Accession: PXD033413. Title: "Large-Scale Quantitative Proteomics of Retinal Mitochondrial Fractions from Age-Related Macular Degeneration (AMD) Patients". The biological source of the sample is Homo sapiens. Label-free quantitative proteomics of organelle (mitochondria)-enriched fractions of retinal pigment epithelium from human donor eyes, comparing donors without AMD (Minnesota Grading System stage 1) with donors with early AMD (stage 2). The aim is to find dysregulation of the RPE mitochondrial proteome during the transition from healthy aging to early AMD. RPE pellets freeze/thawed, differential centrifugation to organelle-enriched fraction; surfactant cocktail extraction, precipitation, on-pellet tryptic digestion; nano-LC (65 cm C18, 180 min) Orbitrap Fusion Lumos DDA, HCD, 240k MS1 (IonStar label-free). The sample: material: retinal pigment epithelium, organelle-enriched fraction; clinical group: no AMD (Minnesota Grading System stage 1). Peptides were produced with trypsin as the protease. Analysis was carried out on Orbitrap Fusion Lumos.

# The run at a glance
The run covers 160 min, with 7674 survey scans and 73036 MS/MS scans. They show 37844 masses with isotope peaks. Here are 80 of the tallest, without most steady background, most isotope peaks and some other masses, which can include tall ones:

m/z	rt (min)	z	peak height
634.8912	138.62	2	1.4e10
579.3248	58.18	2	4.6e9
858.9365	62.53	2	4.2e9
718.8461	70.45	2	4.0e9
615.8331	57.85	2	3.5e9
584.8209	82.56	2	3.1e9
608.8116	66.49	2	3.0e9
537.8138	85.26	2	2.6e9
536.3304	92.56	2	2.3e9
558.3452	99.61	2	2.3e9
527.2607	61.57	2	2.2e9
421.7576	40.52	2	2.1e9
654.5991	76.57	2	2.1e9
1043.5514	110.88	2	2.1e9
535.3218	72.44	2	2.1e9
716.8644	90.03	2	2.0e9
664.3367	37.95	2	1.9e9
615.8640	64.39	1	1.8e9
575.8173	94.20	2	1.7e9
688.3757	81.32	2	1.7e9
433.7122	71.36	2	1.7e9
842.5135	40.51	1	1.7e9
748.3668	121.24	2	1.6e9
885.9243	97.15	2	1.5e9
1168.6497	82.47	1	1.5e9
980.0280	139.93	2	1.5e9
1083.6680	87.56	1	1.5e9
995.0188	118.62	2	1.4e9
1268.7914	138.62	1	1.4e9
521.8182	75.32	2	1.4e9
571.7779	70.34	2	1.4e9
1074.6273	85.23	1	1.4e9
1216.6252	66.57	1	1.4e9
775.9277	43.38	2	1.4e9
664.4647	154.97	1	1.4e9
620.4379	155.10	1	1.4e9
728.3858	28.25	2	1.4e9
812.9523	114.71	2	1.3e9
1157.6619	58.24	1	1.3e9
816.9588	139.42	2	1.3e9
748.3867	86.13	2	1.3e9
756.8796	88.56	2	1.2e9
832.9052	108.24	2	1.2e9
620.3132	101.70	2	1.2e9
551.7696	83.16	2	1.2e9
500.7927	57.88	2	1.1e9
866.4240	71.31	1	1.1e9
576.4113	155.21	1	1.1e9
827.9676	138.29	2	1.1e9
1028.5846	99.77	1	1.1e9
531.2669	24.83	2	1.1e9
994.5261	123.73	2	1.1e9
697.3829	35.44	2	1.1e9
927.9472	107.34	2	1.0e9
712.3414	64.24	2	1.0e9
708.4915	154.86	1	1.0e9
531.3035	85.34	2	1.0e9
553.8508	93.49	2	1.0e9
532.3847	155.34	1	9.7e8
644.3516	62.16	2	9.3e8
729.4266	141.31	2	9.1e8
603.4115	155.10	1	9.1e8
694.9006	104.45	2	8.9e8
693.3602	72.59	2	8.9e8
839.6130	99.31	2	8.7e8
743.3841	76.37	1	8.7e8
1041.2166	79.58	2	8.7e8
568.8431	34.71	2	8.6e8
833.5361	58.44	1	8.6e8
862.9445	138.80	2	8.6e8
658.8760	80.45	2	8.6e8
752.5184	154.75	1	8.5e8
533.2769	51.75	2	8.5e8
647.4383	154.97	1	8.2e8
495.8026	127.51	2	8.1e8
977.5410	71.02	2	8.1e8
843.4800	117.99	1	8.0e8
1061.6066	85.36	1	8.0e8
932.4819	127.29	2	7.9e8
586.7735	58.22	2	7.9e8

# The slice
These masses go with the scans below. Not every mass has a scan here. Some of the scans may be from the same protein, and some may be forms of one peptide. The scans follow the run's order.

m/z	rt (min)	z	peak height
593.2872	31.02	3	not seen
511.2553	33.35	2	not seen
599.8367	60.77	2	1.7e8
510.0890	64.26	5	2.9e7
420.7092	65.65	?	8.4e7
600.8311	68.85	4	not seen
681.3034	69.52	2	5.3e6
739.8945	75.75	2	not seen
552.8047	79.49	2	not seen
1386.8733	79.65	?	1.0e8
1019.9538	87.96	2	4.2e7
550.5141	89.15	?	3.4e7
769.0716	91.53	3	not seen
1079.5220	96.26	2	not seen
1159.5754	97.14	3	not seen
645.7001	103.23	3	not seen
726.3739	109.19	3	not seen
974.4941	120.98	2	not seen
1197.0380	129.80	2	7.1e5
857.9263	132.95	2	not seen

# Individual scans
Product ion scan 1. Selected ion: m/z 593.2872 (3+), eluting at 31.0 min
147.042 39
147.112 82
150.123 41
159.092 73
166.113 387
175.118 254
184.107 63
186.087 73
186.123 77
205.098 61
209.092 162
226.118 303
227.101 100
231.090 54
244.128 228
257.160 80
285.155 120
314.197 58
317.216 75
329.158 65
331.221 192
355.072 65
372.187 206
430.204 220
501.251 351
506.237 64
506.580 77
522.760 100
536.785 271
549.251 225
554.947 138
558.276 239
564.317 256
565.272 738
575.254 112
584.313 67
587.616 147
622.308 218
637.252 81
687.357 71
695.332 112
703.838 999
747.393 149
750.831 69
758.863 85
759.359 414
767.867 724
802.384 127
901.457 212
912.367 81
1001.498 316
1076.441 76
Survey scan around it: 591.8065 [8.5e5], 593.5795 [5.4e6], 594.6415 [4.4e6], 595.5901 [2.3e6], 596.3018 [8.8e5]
Annotation:
m/z 159.09: immonium W
m/z 166.11: y2^2
m/z 175.12: y1
m/z 205.10: internal FG
m/z 226.12: b2-H2O
m/z 227.10: b2-NH3
m/z 244.13: b2
m/z 257.16: internal KQ
m/z 314.20: y2-NH3
m/z 329.16: internal GDR
m/z 331.22: y2
m/z 372.19: b3
m/z 522.76: y8^2
m/z 554.95: y13^3
m/z 558.28: y9^2
m/z 587.62: prec-NH3^3
m/z 622.31: y10^2
m/z 695.33: y11-NH3^2
m/z 703.84: y11^2
m/z 758.86: y12-H2O^2
m/z 759.36: y12-NH3^2
m/z 767.87: y12^2
Interpretation: DKQYQAHWAFGDRR (99%)

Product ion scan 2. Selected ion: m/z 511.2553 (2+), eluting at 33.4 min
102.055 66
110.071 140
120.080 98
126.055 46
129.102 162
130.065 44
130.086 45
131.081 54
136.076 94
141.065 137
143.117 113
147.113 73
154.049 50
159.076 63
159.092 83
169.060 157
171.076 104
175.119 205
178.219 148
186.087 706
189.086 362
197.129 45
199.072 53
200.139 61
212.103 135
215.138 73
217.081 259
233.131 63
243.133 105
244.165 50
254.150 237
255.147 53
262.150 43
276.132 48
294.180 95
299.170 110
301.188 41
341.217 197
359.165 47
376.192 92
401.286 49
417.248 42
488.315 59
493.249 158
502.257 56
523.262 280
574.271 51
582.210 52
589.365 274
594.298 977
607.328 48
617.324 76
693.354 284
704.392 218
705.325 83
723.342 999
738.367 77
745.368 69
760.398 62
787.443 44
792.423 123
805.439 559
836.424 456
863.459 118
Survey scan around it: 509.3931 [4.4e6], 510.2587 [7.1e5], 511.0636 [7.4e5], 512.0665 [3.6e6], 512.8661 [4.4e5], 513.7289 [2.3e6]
Annotation:
m/z 102.06: immonium E
m/z 120.08: immonium F
m/z 169.06: b2-NH3
m/z 175.12: y1
m/z 186.09: b2
m/z 215.14: internal IE-CO
m/z 243.13: internal IE
m/z 262.15: y2
m/z 299.17: b3
m/z 359.17: y3-NH3
m/z 376.19: y3
m/z 523.26: y4
m/z 594.30: y5
m/z 705.33: y6-H2O
m/z 723.34: y6
m/z 836.42: y7
Interpretation: ANIEAFNSR (99%)

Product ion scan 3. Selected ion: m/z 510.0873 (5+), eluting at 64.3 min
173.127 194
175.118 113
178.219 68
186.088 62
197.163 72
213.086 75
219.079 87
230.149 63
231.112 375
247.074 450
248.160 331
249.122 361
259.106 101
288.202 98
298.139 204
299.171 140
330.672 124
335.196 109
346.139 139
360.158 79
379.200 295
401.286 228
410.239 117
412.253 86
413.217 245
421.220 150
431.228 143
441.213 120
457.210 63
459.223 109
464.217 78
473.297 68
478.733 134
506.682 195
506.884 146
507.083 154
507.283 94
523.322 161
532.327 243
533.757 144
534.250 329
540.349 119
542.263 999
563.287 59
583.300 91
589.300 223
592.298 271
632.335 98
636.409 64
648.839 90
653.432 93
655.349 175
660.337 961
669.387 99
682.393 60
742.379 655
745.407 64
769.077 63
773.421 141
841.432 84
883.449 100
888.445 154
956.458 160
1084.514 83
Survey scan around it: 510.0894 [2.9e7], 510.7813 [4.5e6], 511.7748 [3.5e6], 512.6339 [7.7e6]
Annotation:
m/z 175.12: y1
m/z 288.20: y2
m/z 299.17: internal IAN
m/z 335.20: y5^2
m/z 401.29: y3
m/z 410.24: b4-NH3
m/z 412.25: internal IANL
m/z 421.22: y7^2
m/z 478.73: y8^2
m/z 506.68: prec-NH3^5
m/z 506.88: prec-NH3^5 13C
m/z 507.08: prec-NH3^5 13C2
m/z 507.28: prec-NH3^5 13C3
m/z 523.32: b5-NH3
m/z 532.33: y4
m/z 533.76: y9-H2O^2
m/z 534.25: y9-NH3^2
m/z 540.35: b5
m/z 589.30: y15^3
m/z 592.30: y10^2
m/z 636.41: b6-NH3
m/z 648.84: y11^2
m/z 653.43: b6
m/z 669.39: y5
m/z 745.41: y19^3
m/z 769.08: y20^3
m/z 841.43: y7
m/z 883.45: y15^2
m/z 956.46: y8
m/z 1084.51: y9
Interpretation: KIANLLKPDKEIVQDGDHMIIR (99%)

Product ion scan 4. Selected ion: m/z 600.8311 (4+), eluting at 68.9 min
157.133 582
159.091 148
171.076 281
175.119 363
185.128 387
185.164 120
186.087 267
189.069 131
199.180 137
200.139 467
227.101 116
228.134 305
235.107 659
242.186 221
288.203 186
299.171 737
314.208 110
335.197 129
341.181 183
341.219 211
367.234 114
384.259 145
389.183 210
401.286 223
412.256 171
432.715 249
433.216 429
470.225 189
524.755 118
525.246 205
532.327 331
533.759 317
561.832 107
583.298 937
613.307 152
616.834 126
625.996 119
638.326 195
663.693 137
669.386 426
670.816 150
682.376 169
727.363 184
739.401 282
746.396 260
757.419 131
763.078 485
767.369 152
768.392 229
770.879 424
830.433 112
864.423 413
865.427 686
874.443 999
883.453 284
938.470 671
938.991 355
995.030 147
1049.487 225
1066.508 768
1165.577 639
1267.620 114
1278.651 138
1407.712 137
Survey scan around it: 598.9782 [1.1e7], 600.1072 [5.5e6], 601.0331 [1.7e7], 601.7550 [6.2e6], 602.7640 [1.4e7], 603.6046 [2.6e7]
Annotation:
m/z 157.13: a2
m/z 175.12: y1
m/z 185.13: b2
m/z 186.09: internal AN
m/z 200.14: internal NL-CO
m/z 228.13: internal NL
m/z 242.19: internal LK
m/z 288.20: y2
m/z 299.17: b3
m/z 335.20: y5^2
m/z 341.18: internal KPD
m/z 341.22: internal NLL
m/z 367.23: b7-NH3^2
m/z 384.26: y3-NH3
m/z 401.29: y3
m/z 412.26: b4
m/z 470.23: internal PDKE
m/z 524.76: y9-H2O^2
m/z 525.25: y9-NH3^2
m/z 532.33: y4
m/z 533.76: y9^2
m/z 561.83: b10^2
m/z 583.30: y10^2
m/z 626.00: y16^3
m/z 663.69: y17^3
m/z 669.39: y5
m/z 682.38: internal PDKEIV
m/z 739.40: y19^3
m/z 763.08: y20^3
m/z 874.44: y15^2
m/z 995.03: y17^2
m/z 1049.49: y9-NH3
m/z 1066.51: y9
m/z 1165.58: y10
m/z 1278.65: y11
m/z 1407.71: y12
Interpretation: IANLLKPDKEIVQD(-h2o)GDHMIIR (45%); alternatively IANLLKPDKEIVQDGD(-h2o)HMIIR (40%)
The doubt is over which residue is modified.

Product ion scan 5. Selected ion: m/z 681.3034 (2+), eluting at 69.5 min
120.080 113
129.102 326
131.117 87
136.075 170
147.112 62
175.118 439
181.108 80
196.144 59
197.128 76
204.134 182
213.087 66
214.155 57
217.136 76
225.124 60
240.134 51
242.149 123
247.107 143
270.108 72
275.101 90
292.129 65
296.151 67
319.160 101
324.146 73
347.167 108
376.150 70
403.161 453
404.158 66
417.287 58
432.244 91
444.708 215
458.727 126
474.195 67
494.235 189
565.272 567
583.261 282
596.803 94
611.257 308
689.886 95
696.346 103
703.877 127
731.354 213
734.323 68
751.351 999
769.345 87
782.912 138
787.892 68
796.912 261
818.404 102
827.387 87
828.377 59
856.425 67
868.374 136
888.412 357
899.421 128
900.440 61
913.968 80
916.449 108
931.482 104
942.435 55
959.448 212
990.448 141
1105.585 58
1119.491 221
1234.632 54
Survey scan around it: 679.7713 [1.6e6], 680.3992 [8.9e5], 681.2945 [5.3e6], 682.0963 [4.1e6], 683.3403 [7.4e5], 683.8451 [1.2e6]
Annotation:
m/z 120.08: immonium F
m/z 136.08: immonium Y
m/z 175.12: y1
m/z 247.11: a2
m/z 275.10: b2
m/z 292.13: internal YQ
m/z 296.15: internal HW-CO
m/z 324.15: internal HW
m/z 347.17: y3
m/z 403.16: b3
m/z 444.71: y7^2
m/z 474.20: b4
m/z 494.24: y4
m/z 565.27: y5
m/z 583.26: a5
m/z 611.26: b5
m/z 734.32: y6-NH3
m/z 751.35: y6
m/z 868.37: b7
m/z 888.41: y7
m/z 959.45: y8
Interpretation: (pyro)-QYQAHWAFGDR (99%)

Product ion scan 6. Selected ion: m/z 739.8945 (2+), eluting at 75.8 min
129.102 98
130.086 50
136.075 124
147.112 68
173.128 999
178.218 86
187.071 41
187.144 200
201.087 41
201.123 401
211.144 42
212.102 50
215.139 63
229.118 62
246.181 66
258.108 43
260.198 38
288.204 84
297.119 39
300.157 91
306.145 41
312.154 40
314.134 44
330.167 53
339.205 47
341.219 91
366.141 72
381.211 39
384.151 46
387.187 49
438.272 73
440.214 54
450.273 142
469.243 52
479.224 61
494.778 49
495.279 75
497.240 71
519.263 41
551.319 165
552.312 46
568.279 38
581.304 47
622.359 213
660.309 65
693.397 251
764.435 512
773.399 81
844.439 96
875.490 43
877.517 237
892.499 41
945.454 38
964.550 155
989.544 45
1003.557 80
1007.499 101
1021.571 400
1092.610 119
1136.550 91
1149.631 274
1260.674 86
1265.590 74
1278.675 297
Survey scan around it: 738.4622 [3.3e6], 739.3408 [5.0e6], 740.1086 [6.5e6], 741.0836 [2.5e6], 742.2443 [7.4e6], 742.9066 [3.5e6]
Annotation:
m/z 129.10: y1-H2O
m/z 130.09: y1-NH3
m/z 147.11: y1
m/z 173.13: a2
m/z 187.07: internal EG
m/z 201.12: b2
m/z 229.12: internal VE
m/z 246.18: y2
m/z 258.11: internal EGA
m/z 306.15: internal TGF
m/z 312.15: b3-H2O
m/z 330.17: b3
m/z 387.19: b4
m/z 440.21: b5-H2O
m/z 450.27: y4
m/z 497.24: b6-H2O
m/z 551.32: y5
m/z 622.36: y6
m/z 693.40: y7
m/z 764.44: y8
m/z 877.52: y9
m/z 964.55: y10
m/z 1003.56: y11-H2O
m/z 1021.57: y11
m/z 1092.61: y12
m/z 1149.63: y13
m/z 1260.67: y14-H2O
m/z 1278.68: y14
Interpretation: TVEGAGSIAAATGFVK (99%)
Apparently also in the isolation window: TIEEYAIC(cam)PDLR [z=2] - b2 215.14, y2 288.20, y6 773.40, y7 844.44, y8 1007.50, y9 1136.55, y10 1265.59

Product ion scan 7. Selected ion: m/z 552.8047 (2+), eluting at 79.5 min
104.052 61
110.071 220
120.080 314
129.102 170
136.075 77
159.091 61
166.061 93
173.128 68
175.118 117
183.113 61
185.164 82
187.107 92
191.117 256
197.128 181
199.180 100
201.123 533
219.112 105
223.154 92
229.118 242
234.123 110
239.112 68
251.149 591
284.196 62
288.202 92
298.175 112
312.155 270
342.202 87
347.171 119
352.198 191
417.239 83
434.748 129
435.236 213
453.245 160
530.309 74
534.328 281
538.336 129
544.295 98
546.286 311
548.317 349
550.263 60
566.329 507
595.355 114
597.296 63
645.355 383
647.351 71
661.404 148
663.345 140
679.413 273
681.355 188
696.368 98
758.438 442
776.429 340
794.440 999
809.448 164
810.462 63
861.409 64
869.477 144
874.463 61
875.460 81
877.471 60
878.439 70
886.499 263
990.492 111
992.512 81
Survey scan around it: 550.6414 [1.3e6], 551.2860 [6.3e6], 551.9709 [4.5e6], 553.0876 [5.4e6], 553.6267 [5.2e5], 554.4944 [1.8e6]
Annotation:
m/z 120.08: immonium F
m/z 175.12: y1
m/z 191.12: a2
m/z 219.11: b2
m/z 288.20: y2
m/z 342.20: internal LVE
m/z 347.17: b3
m/z 434.75: y7-H2O^2
m/z 435.24: y7-NH3^2
m/z 544.30: prec-NH3^2
m/z 546.29: y4
m/z 645.36: y5
m/z 758.44: y6
m/z 869.48: y7-NH3
m/z 886.50: y7
Interpretation: AFQLVEEIR (99%)

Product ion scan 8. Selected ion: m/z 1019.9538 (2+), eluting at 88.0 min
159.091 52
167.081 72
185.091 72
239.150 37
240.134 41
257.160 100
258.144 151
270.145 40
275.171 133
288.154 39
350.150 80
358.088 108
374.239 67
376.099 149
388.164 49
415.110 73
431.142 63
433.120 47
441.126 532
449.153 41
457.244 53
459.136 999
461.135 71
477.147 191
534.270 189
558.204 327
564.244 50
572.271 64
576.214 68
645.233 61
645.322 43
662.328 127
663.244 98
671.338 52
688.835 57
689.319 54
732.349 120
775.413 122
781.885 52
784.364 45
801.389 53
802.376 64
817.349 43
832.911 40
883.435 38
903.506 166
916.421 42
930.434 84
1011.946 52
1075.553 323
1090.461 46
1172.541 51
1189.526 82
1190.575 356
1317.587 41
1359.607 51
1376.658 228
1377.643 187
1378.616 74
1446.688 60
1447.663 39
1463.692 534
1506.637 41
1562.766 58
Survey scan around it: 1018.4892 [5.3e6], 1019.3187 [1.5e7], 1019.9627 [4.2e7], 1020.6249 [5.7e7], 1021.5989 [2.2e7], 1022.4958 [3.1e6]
Annotation:
m/z 159.09: immonium W
m/z 257.16: y2-H2O
m/z 258.14: y2-NH3
m/z 270.15: internal TVS-H2O
m/z 275.17: y2
m/z 288.15: internal TVS
m/z 358.09: b3-H2O
m/z 374.24: y3
m/z 376.10: b3
m/z 388.16: internal QC(cam)V
m/z 449.15: a4
m/z 459.14: b4-H2O
m/z 477.15: b4
m/z 534.27: y4
m/z 558.20: b5-H2O
m/z 576.21: b5
m/z 645.23: b6-H2O
m/z 662.33: y5
m/z 663.24: b6
m/z 688.84: y11^2
m/z 732.35: y12^2
m/z 775.41: y6
m/z 781.89: y13^2
m/z 903.51: y7
m/z 1075.55: y9
m/z 1190.58: y10
m/z 1376.66: y11
m/z 1463.69: y12
m/z 1562.77: y13
Interpretation: C(pyrocam)MTTVSWDGDKLQC(cam)VQK (70%)

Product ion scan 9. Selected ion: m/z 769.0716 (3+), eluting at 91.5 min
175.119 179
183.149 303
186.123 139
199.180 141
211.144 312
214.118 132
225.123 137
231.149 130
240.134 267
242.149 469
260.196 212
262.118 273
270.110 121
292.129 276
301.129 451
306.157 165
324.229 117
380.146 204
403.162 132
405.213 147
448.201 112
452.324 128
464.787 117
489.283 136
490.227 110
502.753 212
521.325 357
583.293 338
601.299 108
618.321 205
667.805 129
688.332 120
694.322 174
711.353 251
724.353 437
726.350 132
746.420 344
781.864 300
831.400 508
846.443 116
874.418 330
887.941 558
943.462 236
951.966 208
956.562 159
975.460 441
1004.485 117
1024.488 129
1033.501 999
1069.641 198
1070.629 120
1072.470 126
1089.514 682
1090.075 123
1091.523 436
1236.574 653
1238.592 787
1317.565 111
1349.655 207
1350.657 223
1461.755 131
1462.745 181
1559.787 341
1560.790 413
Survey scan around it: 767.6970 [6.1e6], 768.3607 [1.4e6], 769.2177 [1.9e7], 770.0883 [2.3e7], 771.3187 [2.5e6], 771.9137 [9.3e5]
Annotation:
m/z 260.20: y2
m/z 324.23: internal PLI
m/z 452.32: internal KPLI
m/z 489.28: b4
m/z 490.23: internal FNVE
m/z 583.29: y4
m/z 601.30: b5-NH3
m/z 618.32: b5
m/z 694.32: y5-NH3
m/z 711.35: y5
m/z 746.42: b6
m/z 874.42: y6
m/z 956.56: b8
m/z 975.46: y7
m/z 1069.64: b9
m/z 1072.47: y8-NH3
m/z 1089.51: y8
m/z 1236.57: y9
m/z 1349.66: y10
m/z 1350.66: y10 13C
m/z 1462.75: y11
m/z 1559.79: y12
m/z 1560.79: y12 13C
Interpretation: KFNVEKPLIFNTYQC(cam)YLK (99%)

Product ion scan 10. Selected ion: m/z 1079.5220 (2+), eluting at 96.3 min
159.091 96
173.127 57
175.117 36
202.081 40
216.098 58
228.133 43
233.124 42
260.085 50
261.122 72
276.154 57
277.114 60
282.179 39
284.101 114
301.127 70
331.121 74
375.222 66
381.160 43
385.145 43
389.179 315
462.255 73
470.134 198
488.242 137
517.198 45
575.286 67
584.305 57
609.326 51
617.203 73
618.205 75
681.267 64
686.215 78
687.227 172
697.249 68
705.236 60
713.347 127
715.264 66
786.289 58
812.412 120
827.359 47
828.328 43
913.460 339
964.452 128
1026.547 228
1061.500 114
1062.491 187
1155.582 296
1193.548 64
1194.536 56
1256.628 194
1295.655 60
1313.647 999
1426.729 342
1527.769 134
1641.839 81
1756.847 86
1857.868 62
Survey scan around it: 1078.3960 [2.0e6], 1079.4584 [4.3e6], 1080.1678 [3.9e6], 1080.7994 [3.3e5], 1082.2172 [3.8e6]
Annotation:
m/z 159.09: immonium W
m/z 175.12: y1
m/z 284.10: b2-NH3
m/z 301.13: b2
m/z 331.12: internal NTD
m/z 385.15: b3-NH3
m/z 517.20: b4
m/z 584.31: y5
m/z 713.35: y6
m/z 715.26: b6-NH3
m/z 812.41: y7
m/z 827.36: b7-H2O
m/z 913.46: y8
m/z 1026.55: y9
m/z 1155.58: y10
m/z 1256.63: y11
m/z 1295.66: y12-H2O
m/z 1313.65: y12
m/z 1426.73: y13
m/z 1527.77: y14
m/z 1641.84: y15
m/z 1756.85: y16
m/z 1857.87: y17
Interpretation: WNTDNTLGTEITVED(-h2o)QLAR (85%)

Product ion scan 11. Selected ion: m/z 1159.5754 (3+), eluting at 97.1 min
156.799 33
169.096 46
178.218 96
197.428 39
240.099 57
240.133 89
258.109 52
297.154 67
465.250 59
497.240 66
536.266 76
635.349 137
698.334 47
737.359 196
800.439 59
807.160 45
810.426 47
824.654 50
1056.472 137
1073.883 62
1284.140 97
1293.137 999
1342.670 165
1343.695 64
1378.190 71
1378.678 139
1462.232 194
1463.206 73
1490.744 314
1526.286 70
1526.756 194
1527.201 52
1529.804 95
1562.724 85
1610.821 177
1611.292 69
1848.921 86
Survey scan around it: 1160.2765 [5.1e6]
Annotation:
m/z 169.10: internal PA
m/z 240.10: b2-H2O
m/z 240.13: internal PAA
m/z 258.11: b2
m/z 297.15: internal QPA
m/z 497.24: b5
m/z 737.36: y6
m/z 1056.47: y9
m/z 1073.88: y34^3
m/z 1284.14: y26-H2O^2
m/z 1293.14: y26^2
m/z 1342.67: y27^2
m/z 1378.19: y28^2
m/z 1462.23: y30^2
m/z 1490.74: b18
m/z 1526.29: y32^2
Interpretation: EQPAAGPAAVPGGGSATAVRPPVPAVDFGN(deam)AQEAYR (85%)

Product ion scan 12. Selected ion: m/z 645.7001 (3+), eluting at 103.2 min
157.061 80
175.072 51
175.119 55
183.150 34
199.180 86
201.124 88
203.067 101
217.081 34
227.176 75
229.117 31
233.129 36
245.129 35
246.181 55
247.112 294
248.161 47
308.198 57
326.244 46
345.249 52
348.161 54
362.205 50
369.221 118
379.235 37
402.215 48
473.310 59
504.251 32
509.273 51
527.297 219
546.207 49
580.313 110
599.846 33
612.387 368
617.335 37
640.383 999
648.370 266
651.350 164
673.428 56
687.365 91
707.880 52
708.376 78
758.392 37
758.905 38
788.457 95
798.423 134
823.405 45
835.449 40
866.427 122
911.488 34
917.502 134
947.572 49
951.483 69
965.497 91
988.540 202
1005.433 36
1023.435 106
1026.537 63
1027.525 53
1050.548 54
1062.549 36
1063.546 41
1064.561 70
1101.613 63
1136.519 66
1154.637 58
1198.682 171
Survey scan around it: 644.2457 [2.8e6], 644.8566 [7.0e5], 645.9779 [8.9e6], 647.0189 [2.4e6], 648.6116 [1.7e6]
Annotation:
m/z 175.07: internal DS-CO
m/z 201.12: internal SI
m/z 203.07: internal DS
m/z 246.18: y2
m/z 308.20: internal LPP
m/z 345.25: y3
m/z 369.22: b7^2
m/z 379.24: internal PPLA
m/z 473.31: y4
m/z 527.30: b5
m/z 599.85: y11^2
m/z 612.39: a6
m/z 640.38: b6
m/z 648.37: y12^2
m/z 673.43: y6
m/z 788.46: y7
m/z 917.50: y8
m/z 947.57: b9
m/z 988.54: y9
m/z 1101.61: y10
m/z 1198.68: y11
Interpretation: RAELGLPPLAEDSIQVVK (99%)

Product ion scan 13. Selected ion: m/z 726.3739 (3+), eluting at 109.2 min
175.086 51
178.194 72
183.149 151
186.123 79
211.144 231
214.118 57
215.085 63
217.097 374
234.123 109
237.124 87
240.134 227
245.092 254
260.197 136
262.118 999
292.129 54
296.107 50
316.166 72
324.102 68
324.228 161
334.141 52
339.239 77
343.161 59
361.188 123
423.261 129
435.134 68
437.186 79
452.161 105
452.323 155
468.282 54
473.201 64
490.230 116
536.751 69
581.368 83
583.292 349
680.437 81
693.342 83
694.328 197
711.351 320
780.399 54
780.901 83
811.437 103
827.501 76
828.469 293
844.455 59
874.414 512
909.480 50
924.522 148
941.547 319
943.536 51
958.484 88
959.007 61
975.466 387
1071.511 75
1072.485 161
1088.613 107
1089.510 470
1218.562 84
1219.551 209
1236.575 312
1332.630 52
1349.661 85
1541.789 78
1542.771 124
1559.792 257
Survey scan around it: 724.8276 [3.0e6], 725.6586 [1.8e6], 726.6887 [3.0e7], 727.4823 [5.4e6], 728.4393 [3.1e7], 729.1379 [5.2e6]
Compared with scan 9, this peptide measures about 128.09 Da lighter. Recurring here: scan 9's y4, y5, y6, y7, y8, y9, y10 and y12. Shifted by that mass: that scan's b4 to 361.19 (b3 here), b5 to 490.23 (b4 here), b8 to 828.47 (b7 here), b9 to 941.55 (b8 here).
Annotation:
m/z 183.15: internal PL-CO
m/z 186.12: internal NV-CO
m/z 211.14: internal PL
m/z 214.12: internal NV
m/z 234.12: a2
m/z 245.09: b2-NH3
m/z 260.20: y2
m/z 262.12: b2
m/z 292.13: internal YQ
m/z 296.11: internal C(cam)Y-CO
m/z 324.10: internal C(cam)Y
m/z 324.23: internal PLI
m/z 339.24: internal KPL
m/z 343.16: internal NVE
m/z 361.19: b3
m/z 423.26: y3
m/z 437.19: internal C(cam)YL
m/z 452.16: internal YQC(cam)
m/z 452.32: internal KPLI
m/z 468.28: internal EKPL
m/z 473.20: b4-NH3
m/z 490.23: b4
m/z 536.75: y8-NH3^2
m/z 583.29: y4
m/z 694.33: y5-NH3
m/z 711.35: y5
m/z 780.40: y12^2
m/z 780.90: y12^2 13C
m/z 811.44: b7-NH3
m/z 828.47: b7
m/z 844.46: y13^2
m/z 874.41: y6
m/z 924.52: b8-NH3
m/z 941.55: b8
m/z 975.47: y7
m/z 1072.49: y8-NH3
m/z 1088.61: b9
m/z 1089.51: y8
m/z 1218.56: y9-H2O
m/z 1219.55: y9-NH3
m/z 1236.58: y9
m/z 1332.63: y10-NH3
m/z 1349.66: y10
m/z 1541.79: y12-H2O
m/z 1542.77: y12-NH3
m/z 1559.79: y12
Interpretation: FNVEKPLIFNTYQC(cam)YLK (99%)

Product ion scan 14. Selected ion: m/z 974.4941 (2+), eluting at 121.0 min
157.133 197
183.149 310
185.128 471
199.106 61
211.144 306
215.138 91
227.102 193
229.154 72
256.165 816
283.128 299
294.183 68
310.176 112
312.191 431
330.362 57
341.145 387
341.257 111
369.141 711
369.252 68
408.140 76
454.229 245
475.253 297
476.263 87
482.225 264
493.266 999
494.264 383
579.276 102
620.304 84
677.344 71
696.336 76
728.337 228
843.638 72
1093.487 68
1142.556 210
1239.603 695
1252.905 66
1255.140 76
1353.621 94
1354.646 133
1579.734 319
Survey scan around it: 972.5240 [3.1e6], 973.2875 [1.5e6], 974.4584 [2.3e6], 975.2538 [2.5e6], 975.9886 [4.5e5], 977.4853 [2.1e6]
Annotation:
m/z 157.13: a2
m/z 185.13: b2
m/z 256.17: b3
m/z 310.18: y2
m/z 341.15: internal PEN
m/z 341.26: a4
m/z 369.25: b4
m/z 454.23: internal LPEN
m/z 494.26: internal PPAID
m/z 620.30: y10^2
m/z 696.34: internal PPAIDW(ox)
m/z 1142.56: y9
m/z 1239.60: y10
m/z 1579.73: y13
Interpretation: LAALPENPPAIDW(ox)AYYK (25%); alternatively LAALPENPP(ox)AIDWAYYK (10%)
The doubt is over which residue is modified.

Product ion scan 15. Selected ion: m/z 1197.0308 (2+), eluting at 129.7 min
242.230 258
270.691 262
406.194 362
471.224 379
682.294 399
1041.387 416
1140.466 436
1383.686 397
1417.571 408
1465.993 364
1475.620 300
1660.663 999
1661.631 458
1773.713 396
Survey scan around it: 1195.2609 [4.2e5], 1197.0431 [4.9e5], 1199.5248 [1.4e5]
Annotation:
m/z 406.19: b3
m/z 682.29: y5
m/z 1041.39: y8
m/z 1140.47: y9
m/z 1417.57: y11
m/z 1660.66: y13
m/z 1773.71: y14
Interpretation: ELYTLLNENYVEDDDNMFR (90%)

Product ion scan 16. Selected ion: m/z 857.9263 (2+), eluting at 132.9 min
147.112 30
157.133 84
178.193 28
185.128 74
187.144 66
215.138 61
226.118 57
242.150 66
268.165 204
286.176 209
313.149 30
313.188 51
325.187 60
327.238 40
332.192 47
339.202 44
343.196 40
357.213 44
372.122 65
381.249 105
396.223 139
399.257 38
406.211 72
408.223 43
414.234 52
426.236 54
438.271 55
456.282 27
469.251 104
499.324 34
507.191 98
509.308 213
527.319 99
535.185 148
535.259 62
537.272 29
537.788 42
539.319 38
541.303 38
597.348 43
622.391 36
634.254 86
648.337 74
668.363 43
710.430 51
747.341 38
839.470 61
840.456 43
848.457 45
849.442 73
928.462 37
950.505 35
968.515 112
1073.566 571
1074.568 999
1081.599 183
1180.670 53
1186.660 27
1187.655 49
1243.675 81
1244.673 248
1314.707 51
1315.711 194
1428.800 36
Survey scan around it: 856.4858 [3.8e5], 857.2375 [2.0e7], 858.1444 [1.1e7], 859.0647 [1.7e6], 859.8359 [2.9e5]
Annotation:
m/z 147.11: y1
m/z 332.19: y3
m/z 372.12: b3
m/z 469.25: y4
m/z 507.19: a4
m/z 535.19: b4
m/z 541.30: y9^2
m/z 597.35: y5
m/z 634.25: b5
m/z 710.43: y6
m/z 747.34: b6
m/z 839.47: y7
m/z 950.51: y8-H2O
m/z 968.52: y8
m/z 1081.60: y9
m/z 1180.67: y10
Interpretation: C(pyrocam)LDYVLEELKHNAK (70%)

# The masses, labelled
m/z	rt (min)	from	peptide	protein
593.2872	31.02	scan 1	DKQYQAHWAFGDRR	PRODH
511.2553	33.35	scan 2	ANIEAFNSR	STRIP2
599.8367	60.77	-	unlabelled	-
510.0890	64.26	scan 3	KIANLLKPDKEIVQDGDHMIIR	RBP1
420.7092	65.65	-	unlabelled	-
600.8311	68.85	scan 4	IANLLKPDKEIVQD(-h2o)GDHMIIR (site uncertain)	RBP1
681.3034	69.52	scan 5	(pyro)-QYQAHWAFGDR	PRODH
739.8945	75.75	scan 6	TVEGAGSIAAATGFVK	SNCA
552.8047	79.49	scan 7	AFQLVEEIR	SCAP
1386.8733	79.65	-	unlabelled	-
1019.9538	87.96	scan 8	C(pyrocam)MTTVSWDGDKLQC(cam)VQK (uncertain)	RBP1, if the peptide is right
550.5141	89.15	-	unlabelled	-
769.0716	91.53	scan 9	KFNVEKPLIFNTYQC(cam)YLK	PRODH
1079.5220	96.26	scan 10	WNTDNTLGTEITVED(-h2o)QLAR	VDAC1
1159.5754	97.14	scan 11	EQPAAGPAAVPGGGSATAVRPPVPAVDFGN(deam)AQEAYR	PRODH
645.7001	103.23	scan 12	RAELGLPPLAEDSIQVVK	STRIP2
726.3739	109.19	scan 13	FNVEKPLIFNTYQC(cam)YLK	PRODH
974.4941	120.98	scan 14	LAALPENPPAIDW(ox)AYYK (only a guess)	ATP5PD, if the peptide is right
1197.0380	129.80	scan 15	ELYTLLNENYVEDDDNMFR	NMT1 (or a close relative)
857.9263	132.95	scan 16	C(pyrocam)LDYVLEELKHNAK (uncertain)	PRODH, if the peptide is right

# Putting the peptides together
- Scans 1, 5, 9, 11 and 13: 5 peptides of Proline dehydrogenase 1, mitochondrial (PRODH, O43272). These scans cover residues 28-63, 178-191 and 400-417 of its 600 residues. Scan 16 may belong here too.
- Scans 2 and 12: 2 peptides of Striatin-interacting protein 2 (STRIP2, Q9ULQ0). These scans cover residues 295-312 and 769-777 of its 834 residues.
- Scans 3 and 4: 2 peptides of Retinol-binding protein 1 (RBP1, P09455). These scans cover residues 32-53 of its 135 residues. Scan 8 may belong here too.